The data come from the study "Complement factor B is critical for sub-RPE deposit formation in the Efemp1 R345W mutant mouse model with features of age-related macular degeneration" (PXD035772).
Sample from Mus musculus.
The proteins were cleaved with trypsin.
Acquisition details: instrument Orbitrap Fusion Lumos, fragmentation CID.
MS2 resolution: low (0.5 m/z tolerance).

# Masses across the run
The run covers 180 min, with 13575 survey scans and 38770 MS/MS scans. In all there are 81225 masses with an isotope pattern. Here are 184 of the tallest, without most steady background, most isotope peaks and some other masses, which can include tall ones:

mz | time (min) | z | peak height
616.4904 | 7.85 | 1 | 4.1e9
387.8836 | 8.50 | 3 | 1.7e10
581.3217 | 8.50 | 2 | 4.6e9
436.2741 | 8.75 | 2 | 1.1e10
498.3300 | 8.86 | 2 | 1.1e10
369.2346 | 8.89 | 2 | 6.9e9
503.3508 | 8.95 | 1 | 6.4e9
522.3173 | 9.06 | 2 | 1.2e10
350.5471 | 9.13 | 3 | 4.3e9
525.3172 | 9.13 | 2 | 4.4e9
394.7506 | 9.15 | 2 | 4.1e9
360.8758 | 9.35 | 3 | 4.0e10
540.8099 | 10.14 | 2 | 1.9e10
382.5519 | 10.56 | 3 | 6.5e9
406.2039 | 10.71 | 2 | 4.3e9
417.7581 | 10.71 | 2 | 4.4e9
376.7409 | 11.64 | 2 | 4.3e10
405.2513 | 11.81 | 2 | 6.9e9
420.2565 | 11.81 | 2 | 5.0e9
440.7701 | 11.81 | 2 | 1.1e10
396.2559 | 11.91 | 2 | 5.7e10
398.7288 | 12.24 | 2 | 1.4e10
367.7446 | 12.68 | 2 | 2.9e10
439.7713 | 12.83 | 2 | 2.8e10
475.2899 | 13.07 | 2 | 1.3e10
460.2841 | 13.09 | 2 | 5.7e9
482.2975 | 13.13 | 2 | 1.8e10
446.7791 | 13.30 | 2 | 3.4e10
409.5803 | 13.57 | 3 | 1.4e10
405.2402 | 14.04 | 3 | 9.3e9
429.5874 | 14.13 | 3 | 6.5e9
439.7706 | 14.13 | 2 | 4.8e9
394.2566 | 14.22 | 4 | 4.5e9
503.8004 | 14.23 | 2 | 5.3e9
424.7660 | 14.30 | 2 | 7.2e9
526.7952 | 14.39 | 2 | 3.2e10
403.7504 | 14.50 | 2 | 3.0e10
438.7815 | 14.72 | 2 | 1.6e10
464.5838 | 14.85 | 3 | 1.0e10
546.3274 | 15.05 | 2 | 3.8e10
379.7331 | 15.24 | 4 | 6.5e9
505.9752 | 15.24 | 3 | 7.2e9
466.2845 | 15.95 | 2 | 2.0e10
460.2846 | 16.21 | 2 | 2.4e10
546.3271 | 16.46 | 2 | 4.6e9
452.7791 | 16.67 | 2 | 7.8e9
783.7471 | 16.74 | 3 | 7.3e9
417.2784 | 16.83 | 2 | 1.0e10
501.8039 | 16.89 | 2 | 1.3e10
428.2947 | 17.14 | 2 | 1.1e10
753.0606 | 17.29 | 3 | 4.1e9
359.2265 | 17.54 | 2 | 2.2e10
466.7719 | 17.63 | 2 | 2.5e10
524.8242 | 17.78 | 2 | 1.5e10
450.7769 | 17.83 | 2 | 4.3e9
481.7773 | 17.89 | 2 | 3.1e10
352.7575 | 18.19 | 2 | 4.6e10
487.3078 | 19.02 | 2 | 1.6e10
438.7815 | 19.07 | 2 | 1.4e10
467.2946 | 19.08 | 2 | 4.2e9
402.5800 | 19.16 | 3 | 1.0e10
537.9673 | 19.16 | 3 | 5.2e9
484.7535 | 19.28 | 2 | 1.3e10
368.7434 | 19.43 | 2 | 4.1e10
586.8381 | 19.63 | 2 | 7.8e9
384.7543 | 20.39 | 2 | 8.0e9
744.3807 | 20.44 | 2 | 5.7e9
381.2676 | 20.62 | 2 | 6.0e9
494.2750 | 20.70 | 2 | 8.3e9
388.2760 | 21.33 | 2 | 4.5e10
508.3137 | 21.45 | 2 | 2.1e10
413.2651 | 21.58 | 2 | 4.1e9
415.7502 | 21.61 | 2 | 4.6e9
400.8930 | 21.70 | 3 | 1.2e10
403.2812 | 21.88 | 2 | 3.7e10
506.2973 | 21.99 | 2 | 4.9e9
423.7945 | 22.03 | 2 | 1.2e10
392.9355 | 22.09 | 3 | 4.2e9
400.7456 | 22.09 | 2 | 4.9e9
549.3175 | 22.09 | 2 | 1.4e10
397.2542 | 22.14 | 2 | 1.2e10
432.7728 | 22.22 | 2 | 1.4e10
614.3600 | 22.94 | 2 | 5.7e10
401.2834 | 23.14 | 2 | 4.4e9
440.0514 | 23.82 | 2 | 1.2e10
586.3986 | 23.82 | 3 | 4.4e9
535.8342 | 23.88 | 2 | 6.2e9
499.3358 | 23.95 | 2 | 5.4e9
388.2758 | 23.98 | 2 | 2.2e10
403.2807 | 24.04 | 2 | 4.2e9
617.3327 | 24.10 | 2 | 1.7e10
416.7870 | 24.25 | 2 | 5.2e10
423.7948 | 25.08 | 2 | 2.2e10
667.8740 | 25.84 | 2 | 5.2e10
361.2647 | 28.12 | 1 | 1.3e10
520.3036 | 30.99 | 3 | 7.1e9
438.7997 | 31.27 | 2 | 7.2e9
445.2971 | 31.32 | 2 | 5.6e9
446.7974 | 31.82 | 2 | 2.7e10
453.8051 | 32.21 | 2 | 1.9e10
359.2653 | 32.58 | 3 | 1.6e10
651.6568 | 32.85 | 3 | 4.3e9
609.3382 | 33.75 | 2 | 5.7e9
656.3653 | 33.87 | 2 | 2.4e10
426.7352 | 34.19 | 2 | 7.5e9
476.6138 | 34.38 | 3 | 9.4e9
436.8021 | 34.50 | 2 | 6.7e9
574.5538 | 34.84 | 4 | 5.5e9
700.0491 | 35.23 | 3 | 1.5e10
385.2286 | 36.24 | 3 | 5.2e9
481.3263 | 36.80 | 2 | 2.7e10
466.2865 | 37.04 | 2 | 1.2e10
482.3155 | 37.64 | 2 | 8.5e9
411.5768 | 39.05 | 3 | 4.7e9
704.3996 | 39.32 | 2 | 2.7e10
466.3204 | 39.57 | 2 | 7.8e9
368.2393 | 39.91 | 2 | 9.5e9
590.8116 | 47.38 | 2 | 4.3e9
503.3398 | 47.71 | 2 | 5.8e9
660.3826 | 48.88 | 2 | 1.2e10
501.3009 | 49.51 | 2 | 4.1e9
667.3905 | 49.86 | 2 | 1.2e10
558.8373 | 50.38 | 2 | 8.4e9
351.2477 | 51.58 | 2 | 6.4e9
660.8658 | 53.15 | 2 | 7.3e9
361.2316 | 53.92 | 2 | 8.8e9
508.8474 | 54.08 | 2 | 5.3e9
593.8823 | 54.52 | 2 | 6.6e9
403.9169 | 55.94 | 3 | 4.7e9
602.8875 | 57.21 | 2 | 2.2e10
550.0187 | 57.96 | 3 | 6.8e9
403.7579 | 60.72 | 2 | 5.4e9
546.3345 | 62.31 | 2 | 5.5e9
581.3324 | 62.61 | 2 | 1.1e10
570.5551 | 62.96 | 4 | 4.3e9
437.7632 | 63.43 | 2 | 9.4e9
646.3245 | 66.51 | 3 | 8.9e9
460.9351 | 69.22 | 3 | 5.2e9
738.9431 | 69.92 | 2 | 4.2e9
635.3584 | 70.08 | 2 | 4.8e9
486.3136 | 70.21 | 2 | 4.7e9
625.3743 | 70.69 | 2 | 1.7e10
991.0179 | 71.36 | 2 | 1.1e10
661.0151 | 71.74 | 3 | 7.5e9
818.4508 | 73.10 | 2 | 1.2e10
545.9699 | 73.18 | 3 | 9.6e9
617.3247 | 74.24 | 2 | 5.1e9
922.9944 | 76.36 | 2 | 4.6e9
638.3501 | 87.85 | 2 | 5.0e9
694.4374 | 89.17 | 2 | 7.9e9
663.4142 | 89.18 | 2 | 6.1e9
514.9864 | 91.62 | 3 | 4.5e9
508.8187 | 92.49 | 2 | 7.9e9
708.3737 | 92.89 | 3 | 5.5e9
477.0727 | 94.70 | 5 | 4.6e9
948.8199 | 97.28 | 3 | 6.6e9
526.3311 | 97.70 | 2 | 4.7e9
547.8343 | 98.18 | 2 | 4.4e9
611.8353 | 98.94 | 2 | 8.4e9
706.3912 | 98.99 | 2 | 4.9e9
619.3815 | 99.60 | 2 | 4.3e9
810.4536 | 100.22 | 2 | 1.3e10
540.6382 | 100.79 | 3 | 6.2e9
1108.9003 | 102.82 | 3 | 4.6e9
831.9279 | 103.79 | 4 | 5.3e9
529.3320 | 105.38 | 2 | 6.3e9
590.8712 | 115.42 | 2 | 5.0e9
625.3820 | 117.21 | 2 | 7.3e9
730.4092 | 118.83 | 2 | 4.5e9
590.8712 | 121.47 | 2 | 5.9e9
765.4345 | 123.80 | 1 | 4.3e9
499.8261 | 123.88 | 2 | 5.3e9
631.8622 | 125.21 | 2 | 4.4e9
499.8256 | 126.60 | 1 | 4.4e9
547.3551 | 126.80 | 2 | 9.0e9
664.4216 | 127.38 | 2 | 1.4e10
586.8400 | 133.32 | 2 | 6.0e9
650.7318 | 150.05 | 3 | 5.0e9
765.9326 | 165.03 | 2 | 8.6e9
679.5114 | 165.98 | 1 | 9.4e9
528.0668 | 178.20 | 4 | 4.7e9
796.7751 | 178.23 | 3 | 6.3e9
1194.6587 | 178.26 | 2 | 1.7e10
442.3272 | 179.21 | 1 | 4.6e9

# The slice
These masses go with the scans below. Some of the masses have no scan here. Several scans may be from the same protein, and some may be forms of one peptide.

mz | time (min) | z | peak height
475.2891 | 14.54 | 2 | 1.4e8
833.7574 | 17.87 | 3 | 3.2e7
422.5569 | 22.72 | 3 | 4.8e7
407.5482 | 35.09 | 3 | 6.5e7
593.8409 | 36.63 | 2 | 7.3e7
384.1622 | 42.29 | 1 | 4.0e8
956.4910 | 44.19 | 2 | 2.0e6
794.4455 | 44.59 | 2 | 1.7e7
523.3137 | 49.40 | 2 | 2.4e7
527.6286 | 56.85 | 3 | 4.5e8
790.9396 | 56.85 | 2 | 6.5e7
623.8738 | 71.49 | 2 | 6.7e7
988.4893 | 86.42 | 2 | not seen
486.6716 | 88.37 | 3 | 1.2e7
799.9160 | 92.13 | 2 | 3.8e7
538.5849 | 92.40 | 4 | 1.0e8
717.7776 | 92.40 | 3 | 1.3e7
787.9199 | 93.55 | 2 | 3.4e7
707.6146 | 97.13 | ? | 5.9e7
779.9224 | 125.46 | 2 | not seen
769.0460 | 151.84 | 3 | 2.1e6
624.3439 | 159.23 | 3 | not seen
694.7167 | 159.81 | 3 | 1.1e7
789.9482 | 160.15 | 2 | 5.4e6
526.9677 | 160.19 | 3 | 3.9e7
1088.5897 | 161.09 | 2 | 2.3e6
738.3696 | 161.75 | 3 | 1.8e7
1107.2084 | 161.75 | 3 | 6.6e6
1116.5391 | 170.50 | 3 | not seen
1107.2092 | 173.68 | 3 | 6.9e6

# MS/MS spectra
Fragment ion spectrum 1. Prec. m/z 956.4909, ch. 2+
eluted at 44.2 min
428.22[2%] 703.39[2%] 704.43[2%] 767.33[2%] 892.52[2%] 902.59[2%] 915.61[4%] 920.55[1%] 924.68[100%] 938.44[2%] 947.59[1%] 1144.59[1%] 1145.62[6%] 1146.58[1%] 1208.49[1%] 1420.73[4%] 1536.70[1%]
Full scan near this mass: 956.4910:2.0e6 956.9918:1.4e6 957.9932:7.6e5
Top hit: [TMT6plex]-M[Oxidation]DSSTPQSEGGTIK[TMT6plex] [90%]
Protein: Lysine-specific demethylase 3B (Kdm3b, Q6ZPY7)
Peak annotations:
704.43  y5
767.33  b5
920.55  y7
1145.62  y9
1146.58  y9 isotope
1208.49  b9
1420.73  y12
1536.70  b13

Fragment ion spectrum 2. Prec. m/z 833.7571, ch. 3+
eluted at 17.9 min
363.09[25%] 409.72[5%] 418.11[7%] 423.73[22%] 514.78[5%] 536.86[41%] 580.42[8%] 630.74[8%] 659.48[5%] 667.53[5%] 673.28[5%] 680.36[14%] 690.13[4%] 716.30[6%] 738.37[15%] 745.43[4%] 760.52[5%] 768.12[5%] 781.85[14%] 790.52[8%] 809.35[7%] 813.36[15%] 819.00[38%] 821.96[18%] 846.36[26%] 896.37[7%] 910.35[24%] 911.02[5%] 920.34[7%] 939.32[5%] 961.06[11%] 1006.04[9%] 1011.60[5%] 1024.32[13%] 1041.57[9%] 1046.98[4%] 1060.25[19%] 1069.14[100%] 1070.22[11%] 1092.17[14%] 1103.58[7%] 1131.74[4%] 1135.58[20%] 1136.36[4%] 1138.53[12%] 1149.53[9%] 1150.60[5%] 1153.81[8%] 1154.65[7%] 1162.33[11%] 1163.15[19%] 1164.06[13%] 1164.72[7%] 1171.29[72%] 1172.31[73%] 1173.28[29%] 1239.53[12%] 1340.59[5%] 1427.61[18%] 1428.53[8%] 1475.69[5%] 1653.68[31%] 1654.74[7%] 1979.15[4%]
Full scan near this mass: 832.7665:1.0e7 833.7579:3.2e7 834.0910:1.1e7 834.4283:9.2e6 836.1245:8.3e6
Top hit: [TMT6plex]-STAK[TMT6plex]PESTTNSQETTDSTR [99%]
Protein: Proline rich basic protein 1 (Prob1, A0A087WR45)
Peak annotations:
363.09  y3
418.11  b2
423.73  b4^2+
536.86  b6^2+
580.42  b7^2+
630.74  b8^2+
680.36  y6
738.37  b10^2+
781.85  b11^2+
809.35  y7
846.36  b4 or b12^2+
910.35  b13^2+
920.34  y8-NH3
961.06  b14^2+
1006.04  y16^2+
1011.60  b15^2+
1024.32  y9
1041.57  y17^2+
1060.25  b16-H2O^2+
1069.14  b16^2+
1092.17  y18^2+
1103.58  b17-H2O^2+
1131.74  a7
1138.53  y10
1163.15  b18^2+
1239.53  y11
1340.59  y12
1427.61  y13
1428.53  y13 isotope
1475.69  b10
1653.68  y15
1654.74  y15 isotope

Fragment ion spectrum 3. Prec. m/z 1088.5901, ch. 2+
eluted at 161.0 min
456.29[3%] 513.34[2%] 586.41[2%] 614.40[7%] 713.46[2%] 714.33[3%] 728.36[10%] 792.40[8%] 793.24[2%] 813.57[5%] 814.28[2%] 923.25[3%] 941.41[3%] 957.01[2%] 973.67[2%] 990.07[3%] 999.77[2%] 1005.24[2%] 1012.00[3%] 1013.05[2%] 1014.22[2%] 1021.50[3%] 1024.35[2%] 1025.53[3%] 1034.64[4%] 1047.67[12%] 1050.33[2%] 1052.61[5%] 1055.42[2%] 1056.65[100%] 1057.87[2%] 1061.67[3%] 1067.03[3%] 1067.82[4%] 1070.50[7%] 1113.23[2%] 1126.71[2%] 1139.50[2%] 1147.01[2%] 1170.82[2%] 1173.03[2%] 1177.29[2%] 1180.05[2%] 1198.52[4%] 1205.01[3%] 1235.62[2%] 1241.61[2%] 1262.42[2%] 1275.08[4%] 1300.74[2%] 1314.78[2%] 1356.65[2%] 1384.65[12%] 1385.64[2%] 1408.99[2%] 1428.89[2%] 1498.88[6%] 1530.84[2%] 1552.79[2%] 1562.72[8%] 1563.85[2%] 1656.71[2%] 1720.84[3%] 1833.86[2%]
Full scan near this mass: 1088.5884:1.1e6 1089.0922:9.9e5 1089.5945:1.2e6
Top hit: [TMT6plex]-LLGTPTEEQWPAM[Oxidation]TK[TMT6plex] [99%]
Protein: Cyclin-dependent kinase 5 (Cdk5, P49615)
Peak annotations:
456.29  b2
513.34  b3
614.40  b4
792.40  y5
793.24  y5 isotope
941.41  b7
1052.61  b8-H2O
1070.50  b8
1198.52  b9
1235.62  y8
1356.65  a10
1384.65  b10
1385.64  b10 isotope
1552.79  b12
1562.72  y11
1563.85  y11 isotope
1720.84  y13

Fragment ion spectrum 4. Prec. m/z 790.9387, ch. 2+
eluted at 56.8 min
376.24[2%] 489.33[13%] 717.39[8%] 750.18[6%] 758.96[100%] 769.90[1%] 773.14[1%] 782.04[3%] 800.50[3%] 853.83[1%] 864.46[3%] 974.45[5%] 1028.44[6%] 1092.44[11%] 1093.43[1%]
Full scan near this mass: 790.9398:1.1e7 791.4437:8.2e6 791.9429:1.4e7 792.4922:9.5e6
Top hit: [TMT6plex]-SREDM[Oxidation]IDIK[TMT6plex] [99%]
Protein: Ras-related protein Rab-6A (Rab6a, P35279)
Peak annotations:
376.24  y1
489.33  y2
782.04  precursor-H2O^2+
1092.44  b7
1093.43  b7 isotope

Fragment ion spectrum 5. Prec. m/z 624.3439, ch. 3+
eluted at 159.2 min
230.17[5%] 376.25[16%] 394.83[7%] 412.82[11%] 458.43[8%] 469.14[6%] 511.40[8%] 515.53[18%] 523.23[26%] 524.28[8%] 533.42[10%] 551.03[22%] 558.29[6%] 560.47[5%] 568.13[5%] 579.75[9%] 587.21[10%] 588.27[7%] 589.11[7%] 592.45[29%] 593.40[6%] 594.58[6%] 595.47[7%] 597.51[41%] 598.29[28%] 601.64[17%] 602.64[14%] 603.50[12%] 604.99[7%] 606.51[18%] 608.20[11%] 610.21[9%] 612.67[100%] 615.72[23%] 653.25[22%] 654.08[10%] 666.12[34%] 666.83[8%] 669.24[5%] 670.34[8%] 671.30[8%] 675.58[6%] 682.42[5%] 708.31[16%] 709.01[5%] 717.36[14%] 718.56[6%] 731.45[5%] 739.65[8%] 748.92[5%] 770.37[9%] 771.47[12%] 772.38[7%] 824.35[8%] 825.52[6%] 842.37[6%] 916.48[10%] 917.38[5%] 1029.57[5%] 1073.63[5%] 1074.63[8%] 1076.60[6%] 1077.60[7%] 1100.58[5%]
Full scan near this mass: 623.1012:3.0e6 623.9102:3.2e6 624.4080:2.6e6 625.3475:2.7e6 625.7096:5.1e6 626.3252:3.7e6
Top hit: [TMT6plex]-QMVEAQLATFM[Oxidation]K[TMT6plex] [99%]
Protein: Protein S100-A9 (S100a9, P31725)
Peak annotations:
376.25  y1
515.53  b7^2+
523.23  y2
524.28  y2 isotope
533.42  y7-H2O^2+
551.03  b8^2+
592.45  b9-H2O^2+
601.64  b9^2+
653.25  y3-NH3
654.08  y3-NH3 isotope
666.12  b10-H2O^2+
670.34  y3
717.36  b4
770.37  b5-H2O
771.47  y4
772.38  y4 isotope
824.35  y5-H2O
842.37  y5
916.48  b6
917.38  b6 isotope
1029.57  b7
1100.58  b8

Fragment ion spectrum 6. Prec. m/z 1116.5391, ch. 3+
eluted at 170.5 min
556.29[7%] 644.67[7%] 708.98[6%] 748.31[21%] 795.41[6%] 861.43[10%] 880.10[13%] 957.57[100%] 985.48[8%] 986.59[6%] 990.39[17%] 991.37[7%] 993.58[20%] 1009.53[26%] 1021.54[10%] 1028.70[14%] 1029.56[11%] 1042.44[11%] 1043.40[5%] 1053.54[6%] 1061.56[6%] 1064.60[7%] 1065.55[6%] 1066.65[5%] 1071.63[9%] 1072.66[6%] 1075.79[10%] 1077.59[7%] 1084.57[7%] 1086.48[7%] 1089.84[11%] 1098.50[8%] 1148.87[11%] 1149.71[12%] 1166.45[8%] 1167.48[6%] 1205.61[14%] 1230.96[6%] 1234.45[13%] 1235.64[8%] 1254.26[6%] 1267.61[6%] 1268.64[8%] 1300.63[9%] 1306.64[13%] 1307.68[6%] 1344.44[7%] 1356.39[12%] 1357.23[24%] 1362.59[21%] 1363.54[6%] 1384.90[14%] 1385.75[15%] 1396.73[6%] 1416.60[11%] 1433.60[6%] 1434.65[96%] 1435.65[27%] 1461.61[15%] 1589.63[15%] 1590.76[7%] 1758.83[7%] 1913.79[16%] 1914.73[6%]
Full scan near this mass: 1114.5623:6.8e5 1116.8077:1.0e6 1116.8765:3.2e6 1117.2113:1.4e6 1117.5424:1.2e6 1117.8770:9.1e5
Top hit: [TMT6plex]-NLVSW[Dioxidation]ESQTQPQVQVQDEEITEDDLR [35%]
Protein: Syntaxin-7 (Stx7, O70439), if the peptide is right
Peak annotations:
556.29  b3
748.31  y6
795.41  y13^2+
861.43  b5 or y7
880.10  b13^2+
957.57  y16^2+
990.39  y8
991.37  y8 isotope
993.58  b15^2+
1021.54  y17^2+
1077.59  b7
1205.61  b8
1234.45  y10
1235.64  y10 isotope
1300.63  b20^2+
1306.64  b9
1307.68  b9 isotope
1362.59  y11
1363.54  y11 isotope
1396.73  y23^2+
1416.60  b10-H2O
1434.65  b10
1435.65  b10 isotope
1461.61  y12
1589.63  y13
1590.76  y13 isotope
1758.83  b13
1913.79  y16
1914.73  y16 isotope

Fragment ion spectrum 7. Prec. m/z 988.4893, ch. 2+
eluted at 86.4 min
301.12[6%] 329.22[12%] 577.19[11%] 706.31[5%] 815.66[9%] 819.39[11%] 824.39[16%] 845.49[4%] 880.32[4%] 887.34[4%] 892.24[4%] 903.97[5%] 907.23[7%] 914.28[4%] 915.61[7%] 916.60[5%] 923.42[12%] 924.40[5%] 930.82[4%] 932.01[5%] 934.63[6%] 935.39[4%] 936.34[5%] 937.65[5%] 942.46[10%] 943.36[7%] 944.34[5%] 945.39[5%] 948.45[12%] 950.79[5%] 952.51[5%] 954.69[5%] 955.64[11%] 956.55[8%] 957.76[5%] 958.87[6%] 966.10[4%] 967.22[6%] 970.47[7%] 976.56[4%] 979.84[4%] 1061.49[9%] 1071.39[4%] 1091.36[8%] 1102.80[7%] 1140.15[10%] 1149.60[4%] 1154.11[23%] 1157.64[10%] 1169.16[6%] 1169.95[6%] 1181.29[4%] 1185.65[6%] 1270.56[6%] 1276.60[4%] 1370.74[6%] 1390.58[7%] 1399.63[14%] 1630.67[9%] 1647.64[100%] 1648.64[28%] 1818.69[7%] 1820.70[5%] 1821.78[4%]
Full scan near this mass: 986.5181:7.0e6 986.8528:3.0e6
Top hit: [TMT6plex]-VPC[Carbamidomethyl]NSQLEIEGNSSGR [99%]
Protein: SWI/SNF related BAF chromatin remodeling complex subunit ATPase 2 (Smarca2, H3BLH0)
Peak annotations:
329.22  b1
577.19  y6
706.31  y7
819.39  y8
824.39  y15^2+
887.34  a6
948.45  y9
1061.49  y10
1157.64  b8
1270.56  b9
1276.60  y12
1390.58  y13
1399.63  b10
1630.67  y15-NH3
1647.64  y15
1648.64  y15 isotope

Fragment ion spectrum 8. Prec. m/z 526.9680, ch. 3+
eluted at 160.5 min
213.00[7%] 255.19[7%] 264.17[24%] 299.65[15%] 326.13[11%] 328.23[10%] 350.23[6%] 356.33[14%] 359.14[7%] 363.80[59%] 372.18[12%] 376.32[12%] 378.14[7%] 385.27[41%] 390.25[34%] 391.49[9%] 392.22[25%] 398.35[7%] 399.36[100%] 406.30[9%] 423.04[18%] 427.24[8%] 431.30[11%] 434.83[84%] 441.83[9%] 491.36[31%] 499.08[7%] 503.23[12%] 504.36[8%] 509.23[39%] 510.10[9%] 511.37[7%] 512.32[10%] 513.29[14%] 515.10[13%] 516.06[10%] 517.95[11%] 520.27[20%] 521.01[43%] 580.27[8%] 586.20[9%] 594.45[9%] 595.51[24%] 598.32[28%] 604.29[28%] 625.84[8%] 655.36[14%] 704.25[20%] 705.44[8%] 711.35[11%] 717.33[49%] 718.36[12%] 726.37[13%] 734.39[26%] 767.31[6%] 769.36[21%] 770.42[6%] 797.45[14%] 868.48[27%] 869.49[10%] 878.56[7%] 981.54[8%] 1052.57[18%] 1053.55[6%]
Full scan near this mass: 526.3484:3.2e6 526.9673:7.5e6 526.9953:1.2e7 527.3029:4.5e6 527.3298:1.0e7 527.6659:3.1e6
Top hit: [Acetyl]-ELTLVGLQYSGK[TMT6plex] [90%]
Protein: ADP-ribosylation factor-like protein 8B (Arl8b, Q9CQW2) (or a close relative)
Peak annotations:
328.23  b6^2+
359.14  y1-NH3
376.32  y1
406.30  y5^2+
491.36  y7^2+
499.08  b4
503.23  y3-NH3
520.27  y3
521.01  precursor-H2O^3+
580.27  b5-H2O
598.32  b5
655.36  b6
878.56  b8-H2O
981.54  y7

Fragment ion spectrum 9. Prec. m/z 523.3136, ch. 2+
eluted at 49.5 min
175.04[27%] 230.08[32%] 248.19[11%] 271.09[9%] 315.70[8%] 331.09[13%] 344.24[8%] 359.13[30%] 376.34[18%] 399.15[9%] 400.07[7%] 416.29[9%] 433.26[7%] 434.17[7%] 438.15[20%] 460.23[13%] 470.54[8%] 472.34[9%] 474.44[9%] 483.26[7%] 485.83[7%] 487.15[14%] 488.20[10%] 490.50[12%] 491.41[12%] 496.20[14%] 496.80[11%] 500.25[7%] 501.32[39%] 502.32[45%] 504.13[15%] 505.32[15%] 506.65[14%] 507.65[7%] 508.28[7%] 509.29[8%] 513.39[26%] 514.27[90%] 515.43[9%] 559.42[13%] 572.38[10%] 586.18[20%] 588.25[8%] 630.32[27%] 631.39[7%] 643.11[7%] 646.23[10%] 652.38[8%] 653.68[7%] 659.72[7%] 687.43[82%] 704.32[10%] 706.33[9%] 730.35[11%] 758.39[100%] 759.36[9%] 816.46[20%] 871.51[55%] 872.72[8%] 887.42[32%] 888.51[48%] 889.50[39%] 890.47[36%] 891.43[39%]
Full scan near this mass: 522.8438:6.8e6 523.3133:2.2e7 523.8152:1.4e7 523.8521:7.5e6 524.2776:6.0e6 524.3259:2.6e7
Top hit: [TMT6plex]-ETVAGALR [99%]
Protein: CD2 antigen cytoplasmic tail-binding protein 2 (Cd2bp2, Q9CWK3)
Peak annotations:
175.04  y1
271.09  y2-NH3
331.09  a1
344.24  y7^2+
359.13  b1 or y3
399.15  y4-NH3
416.29  y4
460.23  b2
487.15  y5
514.27  precursor-H2O^2+
559.42  b3
586.18  y6
630.32  b4
631.39  b4 isotope
687.43  y7
758.39  b6
759.36  b6 isotope
871.51  b7

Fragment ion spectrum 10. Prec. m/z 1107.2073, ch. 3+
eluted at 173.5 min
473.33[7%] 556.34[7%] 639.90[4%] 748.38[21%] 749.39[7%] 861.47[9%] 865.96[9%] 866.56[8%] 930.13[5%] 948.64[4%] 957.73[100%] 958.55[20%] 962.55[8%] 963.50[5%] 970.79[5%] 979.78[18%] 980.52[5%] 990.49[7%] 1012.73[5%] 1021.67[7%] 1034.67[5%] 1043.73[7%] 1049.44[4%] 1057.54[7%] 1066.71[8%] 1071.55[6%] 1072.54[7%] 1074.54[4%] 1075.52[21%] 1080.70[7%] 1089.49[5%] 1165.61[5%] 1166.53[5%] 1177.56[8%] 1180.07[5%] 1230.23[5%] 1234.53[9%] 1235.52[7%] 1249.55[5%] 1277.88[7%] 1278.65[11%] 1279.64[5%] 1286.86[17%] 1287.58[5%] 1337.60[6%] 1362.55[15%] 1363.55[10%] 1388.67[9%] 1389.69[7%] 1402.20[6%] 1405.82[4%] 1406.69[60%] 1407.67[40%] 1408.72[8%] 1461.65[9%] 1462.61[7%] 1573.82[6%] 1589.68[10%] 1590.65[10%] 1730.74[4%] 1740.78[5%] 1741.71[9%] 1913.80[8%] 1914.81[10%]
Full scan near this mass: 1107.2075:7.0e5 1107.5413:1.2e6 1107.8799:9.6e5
Top hit: [TMT6plex]-NLVSW[Trp->Kynurenin]ESQTQPQVQVQDEEITEDDLR [80%]
Protein: Syntaxin-7 (Stx7, O70439), if the peptide is right
Peak annotations:
556.34  b3
748.38  y6
749.39  y6 isotope
861.47  y7
865.96  b13^2+
930.13  b14^2+
957.73  y16^2+
962.55  b6
963.50  b6 isotope
979.78  b15^2+
990.49  y8
1034.67  b16-H2O^2+
1043.73  b16^2+
1049.44  b7
1165.61  b18^2+
1177.56  b8
1230.23  b19^2+
1234.53  y10
1235.52  y10 isotope
1278.65  b9
1279.64  b9 isotope
1286.86  b20^2+
1362.55  y11
1363.55  y11 isotope
1388.67  b10-H2O
1406.69  b10
1407.67  b10 isotope
1461.65  y12
1462.61  y12 isotope
1589.68  y13
1590.65  y13 isotope
1730.74  b13
1913.80  y16
1914.81  y16 isotope

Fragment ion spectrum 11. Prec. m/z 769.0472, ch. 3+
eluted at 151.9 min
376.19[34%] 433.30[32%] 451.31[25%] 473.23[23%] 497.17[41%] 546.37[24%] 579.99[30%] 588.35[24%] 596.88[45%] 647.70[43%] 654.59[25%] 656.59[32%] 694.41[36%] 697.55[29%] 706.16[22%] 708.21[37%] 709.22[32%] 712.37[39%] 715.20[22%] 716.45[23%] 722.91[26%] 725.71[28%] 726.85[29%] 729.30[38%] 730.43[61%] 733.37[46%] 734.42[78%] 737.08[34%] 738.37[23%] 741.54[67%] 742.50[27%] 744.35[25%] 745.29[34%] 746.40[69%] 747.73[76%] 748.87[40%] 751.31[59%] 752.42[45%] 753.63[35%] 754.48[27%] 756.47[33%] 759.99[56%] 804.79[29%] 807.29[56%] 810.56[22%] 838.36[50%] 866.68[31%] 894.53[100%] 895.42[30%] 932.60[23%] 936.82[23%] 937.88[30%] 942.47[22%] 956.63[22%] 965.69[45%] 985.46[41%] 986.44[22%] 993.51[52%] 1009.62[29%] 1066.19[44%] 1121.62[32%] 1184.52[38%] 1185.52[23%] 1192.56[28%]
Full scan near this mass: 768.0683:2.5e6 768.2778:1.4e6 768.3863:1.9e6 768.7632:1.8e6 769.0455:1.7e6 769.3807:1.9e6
Top hit: [TMT6plex]-YTSIAEVQAQM[Oxidation]EEEYLR [99%]
Protein: Striatin-interacting protein 1 (Strip1, Q8C079)
Peak annotations:
433.30  y3-H2O
451.31  y3
596.88  b9^2+
694.41  b4
697.55  y11-H2O^2+
706.16  y11^2+
734.42  b11^2+
838.36  y6
894.53  b6
895.42  b6 isotope
985.46  y7
986.44  y7 isotope
993.51  b7
1009.62  b15^2+
1066.19  b16^2+
1121.62  b8
1184.52  y9
1185.52  y9 isotope
1192.56  b9

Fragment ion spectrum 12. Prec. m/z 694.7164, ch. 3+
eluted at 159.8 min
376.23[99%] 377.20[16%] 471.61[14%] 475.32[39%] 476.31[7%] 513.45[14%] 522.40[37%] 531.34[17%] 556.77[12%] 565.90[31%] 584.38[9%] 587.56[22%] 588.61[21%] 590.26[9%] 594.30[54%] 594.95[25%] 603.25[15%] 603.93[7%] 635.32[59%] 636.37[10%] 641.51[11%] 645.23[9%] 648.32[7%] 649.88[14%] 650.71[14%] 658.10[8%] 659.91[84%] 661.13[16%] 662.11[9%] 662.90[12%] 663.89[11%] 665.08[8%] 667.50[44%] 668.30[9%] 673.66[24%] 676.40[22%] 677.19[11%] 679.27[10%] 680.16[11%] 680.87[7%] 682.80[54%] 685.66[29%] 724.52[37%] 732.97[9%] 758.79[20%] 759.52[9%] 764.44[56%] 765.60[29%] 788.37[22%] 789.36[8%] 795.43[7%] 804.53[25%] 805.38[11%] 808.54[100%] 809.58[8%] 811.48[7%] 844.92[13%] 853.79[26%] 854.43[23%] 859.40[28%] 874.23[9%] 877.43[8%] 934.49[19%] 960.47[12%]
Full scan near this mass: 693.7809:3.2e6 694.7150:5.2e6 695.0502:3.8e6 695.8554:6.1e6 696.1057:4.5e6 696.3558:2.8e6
Top hit: [TMT6plex]-SC[Carbamidomethyl]LVVATTSGLEC[Carbamidomethyl]VK[TMT6plex] [99%]
Protein: E3 ubiquitin-protein ligase UBR1 (Ubr1, O70481)
Peak annotations:
376.23  y1
377.20  y1 isotope
475.32  y2
476.31  y2 isotope
522.40  b8-H2O^2+
531.34  b8^2+
565.90  b9-H2O^2+
590.26  b3
594.30  b10-H2O^2+
603.25  b10^2+ or y9-H2O^2+
635.32  y3
636.37  y3 isotope
648.32  y10^2+
659.91  b11^2+
724.52  b12^2+
764.44  y4
765.60  y4 isotope
788.37  b5
789.36  b5 isotope
804.53  b13^2+
853.79  b14^2+
859.40  b6
877.43  y5
934.49  y6
960.47  b7

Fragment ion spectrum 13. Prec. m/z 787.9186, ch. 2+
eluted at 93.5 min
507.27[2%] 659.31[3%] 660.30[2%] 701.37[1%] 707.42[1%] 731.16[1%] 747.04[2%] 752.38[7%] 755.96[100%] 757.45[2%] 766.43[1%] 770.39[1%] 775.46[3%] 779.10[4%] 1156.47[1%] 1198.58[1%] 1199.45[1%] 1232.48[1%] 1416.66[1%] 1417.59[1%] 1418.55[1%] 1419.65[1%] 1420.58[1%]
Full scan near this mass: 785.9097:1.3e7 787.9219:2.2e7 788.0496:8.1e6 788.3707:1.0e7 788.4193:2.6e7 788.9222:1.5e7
Top hit: [TMT6plex]-M[Oxidation]FSQETVMK[TMT6plex] [90%]
Protein: Adipocyte plasma membrane-associated protein (Apmap, Q9D7N9)
Peak annotations:
779.10  precursor-H2O^2+

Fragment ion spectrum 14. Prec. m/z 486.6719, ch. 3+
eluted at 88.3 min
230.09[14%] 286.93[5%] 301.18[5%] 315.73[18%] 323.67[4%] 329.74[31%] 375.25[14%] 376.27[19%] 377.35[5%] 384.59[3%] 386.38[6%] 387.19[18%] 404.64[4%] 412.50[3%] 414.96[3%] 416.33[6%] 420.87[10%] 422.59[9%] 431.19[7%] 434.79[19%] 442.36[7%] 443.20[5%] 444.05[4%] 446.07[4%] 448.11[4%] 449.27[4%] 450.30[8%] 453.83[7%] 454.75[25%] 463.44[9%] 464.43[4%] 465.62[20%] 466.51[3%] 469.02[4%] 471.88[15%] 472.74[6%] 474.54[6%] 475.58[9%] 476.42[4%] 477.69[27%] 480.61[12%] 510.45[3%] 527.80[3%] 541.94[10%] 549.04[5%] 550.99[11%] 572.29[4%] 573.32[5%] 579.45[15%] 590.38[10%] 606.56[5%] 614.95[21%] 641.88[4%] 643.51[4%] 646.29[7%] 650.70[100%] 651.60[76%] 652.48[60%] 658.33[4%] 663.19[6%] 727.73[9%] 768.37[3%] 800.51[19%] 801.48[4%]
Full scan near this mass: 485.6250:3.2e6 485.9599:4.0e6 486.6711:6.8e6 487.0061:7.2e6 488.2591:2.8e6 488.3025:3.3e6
Top hit: [TMT6plex]-AK[TMT6plex]PLTLK[TMT6plex] [85%]
Protein: Opioid growth factor receptor (Ogfr, Q99PG2) (or a close relative)
Peak annotations:
301.18  b1
329.74  b2^2+
376.27  y1
377.35  y1 isotope
434.79  b4^2+
541.94  b6^2+
579.45  y6^2+
590.38  y3
658.33  b2
800.51  y5
801.48  y5 isotope

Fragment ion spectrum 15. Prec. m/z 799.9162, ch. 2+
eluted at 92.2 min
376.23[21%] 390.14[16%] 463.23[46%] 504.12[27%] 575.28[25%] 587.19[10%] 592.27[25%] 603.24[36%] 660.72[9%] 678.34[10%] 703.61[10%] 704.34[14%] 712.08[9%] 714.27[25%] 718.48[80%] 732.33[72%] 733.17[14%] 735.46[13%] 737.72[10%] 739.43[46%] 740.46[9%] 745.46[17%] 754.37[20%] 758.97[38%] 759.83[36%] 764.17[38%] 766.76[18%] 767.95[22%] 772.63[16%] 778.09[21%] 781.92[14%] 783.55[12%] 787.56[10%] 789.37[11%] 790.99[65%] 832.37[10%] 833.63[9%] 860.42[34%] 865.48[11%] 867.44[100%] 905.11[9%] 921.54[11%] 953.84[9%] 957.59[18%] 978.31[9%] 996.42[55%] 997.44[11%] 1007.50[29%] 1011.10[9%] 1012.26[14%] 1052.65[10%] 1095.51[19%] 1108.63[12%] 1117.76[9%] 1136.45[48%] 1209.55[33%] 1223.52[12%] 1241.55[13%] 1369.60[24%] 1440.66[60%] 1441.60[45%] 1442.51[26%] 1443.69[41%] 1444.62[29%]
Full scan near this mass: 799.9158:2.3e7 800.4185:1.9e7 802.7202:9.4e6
Top hit: [TMT6plex]-C[Carbamidomethyl]NVEGAFESK[TMT6plex] [99%]
Protein: Dihydropyrimidinase-like 3 (Dpysl3, E9PWE8)
Peak annotations:
376.23  y1
390.14  b1
463.23  y2
504.12  b2
575.28  a3 or y3-NH3
592.27  y3
603.24  b3
704.34  a4
714.27  b4-H2O
732.33  b4
733.17  b4 isotope
739.43  y4
740.46  y4 isotope
789.37  b5
790.99  precursor-H2O^2+
832.37  a6
860.42  b6
867.44  y6
996.42  y7
997.44  y7 isotope
1007.50  b7
1095.51  y8
1136.45  b8
1209.55  y9
1223.52  b9

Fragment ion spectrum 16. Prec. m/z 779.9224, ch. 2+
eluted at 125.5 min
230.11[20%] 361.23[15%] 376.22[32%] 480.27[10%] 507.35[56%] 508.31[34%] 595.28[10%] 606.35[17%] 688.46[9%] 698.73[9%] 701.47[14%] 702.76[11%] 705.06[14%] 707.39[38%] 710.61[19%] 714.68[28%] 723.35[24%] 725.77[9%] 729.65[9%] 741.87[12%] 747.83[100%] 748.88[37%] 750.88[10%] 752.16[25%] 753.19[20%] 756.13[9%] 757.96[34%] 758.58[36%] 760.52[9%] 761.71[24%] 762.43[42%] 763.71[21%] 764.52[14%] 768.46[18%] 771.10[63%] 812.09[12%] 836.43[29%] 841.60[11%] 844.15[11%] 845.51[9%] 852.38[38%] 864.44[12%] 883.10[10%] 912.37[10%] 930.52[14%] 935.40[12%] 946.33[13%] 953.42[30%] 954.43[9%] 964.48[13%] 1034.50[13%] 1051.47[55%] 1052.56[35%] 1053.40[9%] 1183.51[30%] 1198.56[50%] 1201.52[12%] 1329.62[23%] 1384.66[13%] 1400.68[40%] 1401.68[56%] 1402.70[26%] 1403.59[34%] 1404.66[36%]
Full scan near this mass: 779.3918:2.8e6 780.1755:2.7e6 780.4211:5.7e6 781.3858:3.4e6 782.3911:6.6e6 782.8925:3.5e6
Top hit: [TMT6plex]-MFSQETVMK[TMT6plex] [99%]
Protein: Adipocyte plasma membrane-associated protein (Apmap, Q9D7N9)
Peak annotations:
361.23  b1
376.22  y1
480.27  a2
507.35  y2
595.28  b3
606.35  y3
707.39  y4
723.35  b4
771.10  precursor-H2O^2+
836.43  y5
852.38  b5
935.40  b6-H2O
953.42  b6
954.43  b6 isotope
964.48  y6
1034.50  b7-H2O or y7-NH3
1051.47  y7
1183.51  b8
1198.56  y8

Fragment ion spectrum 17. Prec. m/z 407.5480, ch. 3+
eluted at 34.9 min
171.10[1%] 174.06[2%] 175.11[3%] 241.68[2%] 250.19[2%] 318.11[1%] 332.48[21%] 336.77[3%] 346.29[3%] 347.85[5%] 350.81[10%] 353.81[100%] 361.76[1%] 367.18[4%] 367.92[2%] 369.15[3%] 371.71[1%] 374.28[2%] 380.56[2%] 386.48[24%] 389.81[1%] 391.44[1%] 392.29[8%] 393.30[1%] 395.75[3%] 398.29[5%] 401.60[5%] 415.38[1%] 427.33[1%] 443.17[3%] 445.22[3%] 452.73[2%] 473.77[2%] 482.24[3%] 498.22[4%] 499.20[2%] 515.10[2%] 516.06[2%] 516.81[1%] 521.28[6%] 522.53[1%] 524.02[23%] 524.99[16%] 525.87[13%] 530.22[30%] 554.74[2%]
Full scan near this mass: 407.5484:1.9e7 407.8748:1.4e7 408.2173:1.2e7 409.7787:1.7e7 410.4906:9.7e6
Top hit: unknown

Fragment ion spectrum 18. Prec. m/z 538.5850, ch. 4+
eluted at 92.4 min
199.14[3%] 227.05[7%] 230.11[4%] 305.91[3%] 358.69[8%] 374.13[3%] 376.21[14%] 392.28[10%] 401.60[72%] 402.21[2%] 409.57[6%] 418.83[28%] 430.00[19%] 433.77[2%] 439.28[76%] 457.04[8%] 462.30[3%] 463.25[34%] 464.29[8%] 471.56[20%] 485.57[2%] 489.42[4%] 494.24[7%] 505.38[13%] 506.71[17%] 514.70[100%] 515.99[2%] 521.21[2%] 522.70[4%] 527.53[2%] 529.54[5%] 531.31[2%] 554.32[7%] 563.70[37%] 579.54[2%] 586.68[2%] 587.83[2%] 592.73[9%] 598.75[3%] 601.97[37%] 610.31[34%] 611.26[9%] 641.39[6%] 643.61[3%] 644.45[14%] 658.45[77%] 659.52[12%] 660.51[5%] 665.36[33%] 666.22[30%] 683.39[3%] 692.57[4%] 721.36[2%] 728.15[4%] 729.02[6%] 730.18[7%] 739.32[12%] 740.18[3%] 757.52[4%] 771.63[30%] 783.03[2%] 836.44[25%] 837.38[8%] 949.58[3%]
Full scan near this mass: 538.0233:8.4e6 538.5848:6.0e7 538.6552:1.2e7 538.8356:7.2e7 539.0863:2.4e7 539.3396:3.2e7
Top hit: [TMT6plex]-K[TMT6plex]K[TMT6plex]EEIPEFSK[TMT6plex] [99%]
Protein: NADPH--cytochrome P450 reductase (Por, P37040)
Peak annotations:
376.21  y1
418.83  y5^2+
439.28  b5^3+
463.25  y2
464.29  y2 isotope
471.56  b6^3+
514.70  b7^3+
563.70  b8^3+
592.73  b9^3+ or b4-H2O^2+
601.97  b4^2+
610.31  y3
611.26  y3 isotope
658.45  b5^2+
721.36  y4-H2O
739.32  y4
740.18  y4 isotope
771.63  b7^2+
783.03  y9^2+
836.44  y5
837.38  y5 isotope
949.58  y6

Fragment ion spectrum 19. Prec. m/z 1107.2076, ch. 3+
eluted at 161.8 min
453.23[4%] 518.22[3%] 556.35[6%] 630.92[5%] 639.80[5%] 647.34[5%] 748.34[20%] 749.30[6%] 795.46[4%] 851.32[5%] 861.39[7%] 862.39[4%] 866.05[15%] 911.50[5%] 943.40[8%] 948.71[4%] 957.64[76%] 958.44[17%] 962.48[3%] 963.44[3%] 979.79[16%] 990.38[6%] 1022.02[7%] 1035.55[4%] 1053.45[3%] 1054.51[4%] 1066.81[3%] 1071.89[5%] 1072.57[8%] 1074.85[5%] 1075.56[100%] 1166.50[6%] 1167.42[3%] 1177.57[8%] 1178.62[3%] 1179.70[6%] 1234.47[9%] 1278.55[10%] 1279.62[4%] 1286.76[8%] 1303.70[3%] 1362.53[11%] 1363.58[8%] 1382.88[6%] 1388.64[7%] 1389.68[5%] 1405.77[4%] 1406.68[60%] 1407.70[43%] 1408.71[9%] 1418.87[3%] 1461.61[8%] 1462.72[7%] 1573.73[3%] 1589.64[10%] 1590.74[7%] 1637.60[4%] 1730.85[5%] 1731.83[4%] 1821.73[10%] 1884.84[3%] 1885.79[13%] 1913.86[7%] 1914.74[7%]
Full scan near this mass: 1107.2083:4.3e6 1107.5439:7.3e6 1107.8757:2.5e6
Top hit: [TMT6plex]-NLVSW[Trp->Kynurenin]ESQTQPQVQVQDEEITEDDLR [80%]
Protein: Syntaxin-7 (Stx7, O70439), if the peptide is right
Peak annotations:
518.22  y4
556.35  b3
647.34  y5
748.34  y6
749.30  y6 isotope
795.46  y13^2+
861.39  y7
862.39  y7 isotope
866.05  b13^2+
957.64  y16^2+
962.48  b6
979.79  b15^2+
990.38  y8
1071.89  y18^2+
1177.57  b8
1178.62  b8 isotope
1179.70  y20^2+
1234.47  y10
1278.55  b9
1279.62  b9 isotope
1286.76  b20^2+
1362.53  y11
1363.58  y11 isotope
1382.88  y23^2+
1388.64  b10-H2O
1406.68  b10
1407.70  b10 isotope
1461.61  y12
1462.72  y12 isotope
1589.64  y13
1590.74  y13 isotope
1730.85  b13
1731.83  b13 isotope
1913.86  y16
1914.74  y16 isotope

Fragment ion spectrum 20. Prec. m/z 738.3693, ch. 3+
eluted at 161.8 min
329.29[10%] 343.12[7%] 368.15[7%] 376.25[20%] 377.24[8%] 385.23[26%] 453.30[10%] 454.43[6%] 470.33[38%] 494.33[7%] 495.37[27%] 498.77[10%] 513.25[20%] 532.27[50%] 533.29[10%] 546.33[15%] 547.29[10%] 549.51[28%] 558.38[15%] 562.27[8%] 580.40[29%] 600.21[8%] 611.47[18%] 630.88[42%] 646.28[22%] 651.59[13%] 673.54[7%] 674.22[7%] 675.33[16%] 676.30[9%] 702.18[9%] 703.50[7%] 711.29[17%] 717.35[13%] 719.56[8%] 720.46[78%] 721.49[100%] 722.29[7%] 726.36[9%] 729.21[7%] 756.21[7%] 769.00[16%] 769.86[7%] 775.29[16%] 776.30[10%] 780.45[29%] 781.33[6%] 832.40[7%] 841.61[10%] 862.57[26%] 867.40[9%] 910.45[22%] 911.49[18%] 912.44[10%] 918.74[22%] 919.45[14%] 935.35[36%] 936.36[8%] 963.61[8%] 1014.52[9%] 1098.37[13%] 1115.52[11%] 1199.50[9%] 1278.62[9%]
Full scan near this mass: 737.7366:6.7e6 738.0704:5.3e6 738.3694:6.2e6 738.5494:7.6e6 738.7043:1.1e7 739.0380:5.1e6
Top hit: [TMT6plex]-VPSPGISFTYC[Carbamidomethyl]ENPM[Oxidation]IR [99%]
Protein: Plexin-B2 (Plxnb2, B2RXS4)
Peak annotations:
329.29  b1
498.77  b8-H2O^2+
513.25  b3
532.27  y4
533.29  y4 isotope
549.51  b9-H2O^2+ or y8^2+
558.38  b9^2+
600.21  y9^2+
630.88  b10-H2O^2+
646.28  y5
674.22  y10^2+
717.35  y11^2+
775.29  y6
776.30  y6 isotope
780.45  b6
781.33  b6 isotope
832.40  b13-H2O^2+
841.61  b13^2+
867.40  b7
935.35  y7
936.36  y7 isotope
963.61  b15^2+
1014.52  b8
1098.37  y8
1115.52  b9
1199.50  y9
1278.62  b10

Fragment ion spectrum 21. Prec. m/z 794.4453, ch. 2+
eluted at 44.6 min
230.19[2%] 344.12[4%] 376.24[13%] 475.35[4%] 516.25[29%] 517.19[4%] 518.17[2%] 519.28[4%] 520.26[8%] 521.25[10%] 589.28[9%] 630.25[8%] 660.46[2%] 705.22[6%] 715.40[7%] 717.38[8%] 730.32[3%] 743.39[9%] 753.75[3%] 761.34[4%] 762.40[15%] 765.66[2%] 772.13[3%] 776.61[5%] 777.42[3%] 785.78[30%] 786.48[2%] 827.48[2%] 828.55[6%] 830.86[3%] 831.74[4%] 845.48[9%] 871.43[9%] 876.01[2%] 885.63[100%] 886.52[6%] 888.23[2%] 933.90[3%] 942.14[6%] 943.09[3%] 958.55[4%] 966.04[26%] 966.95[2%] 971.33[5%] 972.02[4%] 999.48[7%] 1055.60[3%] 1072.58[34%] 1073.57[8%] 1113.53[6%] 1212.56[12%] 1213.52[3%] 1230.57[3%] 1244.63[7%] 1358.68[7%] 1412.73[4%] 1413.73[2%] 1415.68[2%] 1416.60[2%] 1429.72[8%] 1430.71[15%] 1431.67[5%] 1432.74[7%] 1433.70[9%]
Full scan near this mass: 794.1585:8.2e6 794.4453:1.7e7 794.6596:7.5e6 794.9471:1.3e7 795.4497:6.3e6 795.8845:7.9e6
Top hit: [TMT6plex]-NGDNIQQNVK[TMT6plex] [99%]
Protein: High affinity cAMP-specific and IBMX-insensitive 3',5'-cyclic phosphodiesterase 8A (Pde8a, O88502)
Peak annotations:
344.12  b1
376.24  y1
475.35  y2
516.25  b3
517.19  b3 isotope
589.28  y3
630.25  b4
715.40  a5
717.38  y4
743.39  b5
785.78  precursor-H2O^2+
827.48  y5-H2O
845.48  y5
871.43  b6
958.55  y6
999.48  b7
1055.60  y7-NH3
1072.58  y7
1073.57  y7 isotope
1113.53  b8
1212.56  b9
1213.52  b9 isotope
1244.63  y9

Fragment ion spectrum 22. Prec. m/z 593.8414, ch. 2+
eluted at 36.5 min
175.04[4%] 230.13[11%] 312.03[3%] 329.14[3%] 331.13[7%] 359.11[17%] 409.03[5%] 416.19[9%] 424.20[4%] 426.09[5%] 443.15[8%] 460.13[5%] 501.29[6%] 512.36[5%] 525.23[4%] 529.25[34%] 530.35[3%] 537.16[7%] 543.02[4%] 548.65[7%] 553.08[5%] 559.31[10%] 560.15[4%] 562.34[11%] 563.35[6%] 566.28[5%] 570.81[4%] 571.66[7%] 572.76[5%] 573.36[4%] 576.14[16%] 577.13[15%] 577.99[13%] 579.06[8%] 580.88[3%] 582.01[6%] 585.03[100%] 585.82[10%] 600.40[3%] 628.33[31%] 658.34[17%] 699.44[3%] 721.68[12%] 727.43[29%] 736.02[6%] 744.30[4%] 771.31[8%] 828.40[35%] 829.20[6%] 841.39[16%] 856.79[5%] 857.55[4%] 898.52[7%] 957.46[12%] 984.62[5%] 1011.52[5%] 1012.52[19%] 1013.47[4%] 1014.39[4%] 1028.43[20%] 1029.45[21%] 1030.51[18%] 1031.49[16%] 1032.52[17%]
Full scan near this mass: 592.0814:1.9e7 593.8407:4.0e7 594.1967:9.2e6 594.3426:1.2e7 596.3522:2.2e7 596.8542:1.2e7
Top hit: [TMT6plex]-EGIVVNGNR [99%]
Protein: Guanylate-binding protein 7 (Gbp7, Q91Z40)
Peak annotations:
175.04  y1
329.14  y3-NH3
331.13  a1
359.11  b1
416.19  b2
443.15  y4-NH3
460.13  y4
501.29  a3
529.25  b3
530.35  b3 isotope
559.31  y5
560.15  y5 isotope
585.03  precursor-H2O^2+
628.33  b4
658.34  y6
699.44  a5
727.43  b5
771.31  y7
828.40  y8
841.39  b6
898.52  b7
1012.52  b8
1013.47  b8 isotope

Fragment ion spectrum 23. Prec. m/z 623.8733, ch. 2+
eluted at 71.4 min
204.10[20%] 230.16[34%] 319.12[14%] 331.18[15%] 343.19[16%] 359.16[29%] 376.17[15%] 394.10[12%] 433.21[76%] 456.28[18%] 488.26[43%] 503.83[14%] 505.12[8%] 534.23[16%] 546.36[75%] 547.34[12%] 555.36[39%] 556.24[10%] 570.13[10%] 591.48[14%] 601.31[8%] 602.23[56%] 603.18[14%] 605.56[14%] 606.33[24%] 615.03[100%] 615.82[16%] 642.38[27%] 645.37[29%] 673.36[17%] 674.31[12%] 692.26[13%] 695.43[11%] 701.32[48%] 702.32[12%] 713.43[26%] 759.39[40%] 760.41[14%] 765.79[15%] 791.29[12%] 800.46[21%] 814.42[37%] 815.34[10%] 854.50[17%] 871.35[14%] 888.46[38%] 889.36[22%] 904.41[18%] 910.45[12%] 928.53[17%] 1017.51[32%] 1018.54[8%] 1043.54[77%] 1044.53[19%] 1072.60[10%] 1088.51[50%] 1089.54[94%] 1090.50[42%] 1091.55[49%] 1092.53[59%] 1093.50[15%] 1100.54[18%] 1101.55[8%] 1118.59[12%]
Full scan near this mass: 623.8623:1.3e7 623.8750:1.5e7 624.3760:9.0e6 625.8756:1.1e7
Top hit: [TMT6plex]-EENVLGK[TMT6plex] [99%]
Protein: Tyrosine-protein kinase BAZ1B (Baz1b, Q9Z277)
Peak annotations:
331.18  a1
359.16  b1
376.17  y1
433.21  y2
488.26  b2
546.36  y3
547.34  y3 isotope
602.23  b3
603.18  b3 isotope
615.03  precursor-H2O^2+
645.37  y4
673.36  a4
701.32  b4
702.32  b4 isotope
759.39  y5
760.41  y5 isotope
814.42  b5
815.34  b5 isotope
871.35  b6
888.46  y6
889.36  y6 isotope

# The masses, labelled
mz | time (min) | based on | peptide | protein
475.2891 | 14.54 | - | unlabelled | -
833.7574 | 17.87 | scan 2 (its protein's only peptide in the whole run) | [TMT6plex]-STAK[TMT6plex]PESTTNSQETTDSTR | Prob1 (rests on one peptide)
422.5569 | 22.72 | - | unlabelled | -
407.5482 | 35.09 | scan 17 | unlabelled | -
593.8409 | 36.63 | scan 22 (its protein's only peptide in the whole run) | [TMT6plex]-EGIVVNGNR | Gbp7 (rests on one peptide)
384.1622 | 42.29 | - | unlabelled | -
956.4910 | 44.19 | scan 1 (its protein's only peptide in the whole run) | [TMT6plex]-M[Oxidation]DSSTPQSEGGTIK[TMT6plex] | Kdm3b (rests on one peptide)
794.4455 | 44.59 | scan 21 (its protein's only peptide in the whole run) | [TMT6plex]-NGDNIQQNVK[TMT6plex] | Pde8a (rests on one peptide)
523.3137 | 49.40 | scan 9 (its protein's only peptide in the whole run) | [TMT6plex]-ETVAGALR | Cd2bp2 (rests on one peptide)
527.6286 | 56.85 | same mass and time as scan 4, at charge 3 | [TMT6plex]-SREDM[Oxidation]IDIK[TMT6plex] | Rab6a
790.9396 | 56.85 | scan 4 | [TMT6plex]-SREDM[Oxidation]IDIK[TMT6plex] | Rab6a
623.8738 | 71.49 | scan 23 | [TMT6plex]-EENVLGK[TMT6plex] | Baz1b
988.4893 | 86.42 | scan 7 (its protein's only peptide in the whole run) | [TMT6plex]-VPC[Carbamidomethyl]NSQLEIEGNSSGR | Smarca2 (rests on one peptide)
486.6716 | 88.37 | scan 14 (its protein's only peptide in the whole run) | [TMT6plex]-AK[TMT6plex]PLTLK[TMT6plex] | Ogfr (or a close relative) (rests on one peptide)
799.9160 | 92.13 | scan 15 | [TMT6plex]-C[Carbamidomethyl]NVEGAFESK[TMT6plex] | Dpysl3
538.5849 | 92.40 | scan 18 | [TMT6plex]-K[TMT6plex]K[TMT6plex]EEIPEFSK[TMT6plex] | Por
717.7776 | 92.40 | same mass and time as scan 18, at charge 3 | [TMT6plex]-K[TMT6plex]K[TMT6plex]EEIPEFSK[TMT6plex] | Por
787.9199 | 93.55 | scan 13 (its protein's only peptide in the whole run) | [TMT6plex]-M[Oxidation]FSQETVMK[TMT6plex] | Apmap (rests on one peptide)
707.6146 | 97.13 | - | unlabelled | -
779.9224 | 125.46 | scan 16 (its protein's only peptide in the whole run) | [TMT6plex]-MFSQETVMK[TMT6plex] | Apmap (rests on one peptide)
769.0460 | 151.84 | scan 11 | [TMT6plex]-YTSIAEVQAQM[Oxidation]EEEYLR | Strip1
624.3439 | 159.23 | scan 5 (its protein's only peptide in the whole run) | [TMT6plex]-QMVEAQLATFM[Oxidation]K[TMT6plex] | S100a9 (rests on one peptide)
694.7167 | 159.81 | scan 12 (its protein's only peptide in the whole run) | [TMT6plex]-SC[Carbamidomethyl]LVVATTSGLEC[Carbamidomethyl]VK[TMT6plex] | Ubr1 (rests on one peptide)
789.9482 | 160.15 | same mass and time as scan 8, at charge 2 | [Acetyl]-ELTLVGLQYSGK[TMT6plex] | Arl8b (or a close relative)
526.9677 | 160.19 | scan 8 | [Acetyl]-ELTLVGLQYSGK[TMT6plex] | Arl8b (or a close relative)
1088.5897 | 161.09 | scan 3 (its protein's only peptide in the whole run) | [TMT6plex]-LLGTPTEEQWPAM[Oxidation]TK[TMT6plex] | Cdk5 (rests on one peptide)
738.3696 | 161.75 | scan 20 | [TMT6plex]-VPSPGISFTYC[Carbamidomethyl]ENPM[Oxidation]IR | Plxnb2
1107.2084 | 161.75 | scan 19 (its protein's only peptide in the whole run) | [TMT6plex]-NLVSW[Trp->Kynurenin]ESQTQPQVQVQDEEITEDDLR (uncertain) | Stx7, if the peptide is right (rests on one peptide)
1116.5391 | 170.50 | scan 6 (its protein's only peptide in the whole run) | [TMT6plex]-NLVSW[Dioxidation]ESQTQPQVQVQDEEITEDDLR (only a guess) | Stx7, if the peptide is right (rests on one peptide)
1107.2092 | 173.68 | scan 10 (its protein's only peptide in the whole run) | [TMT6plex]-NLVSW[Trp->Kynurenin]ESQTQPQVQVQDEEITEDDLR (uncertain) | Stx7, if the peptide is right (rests on one peptide)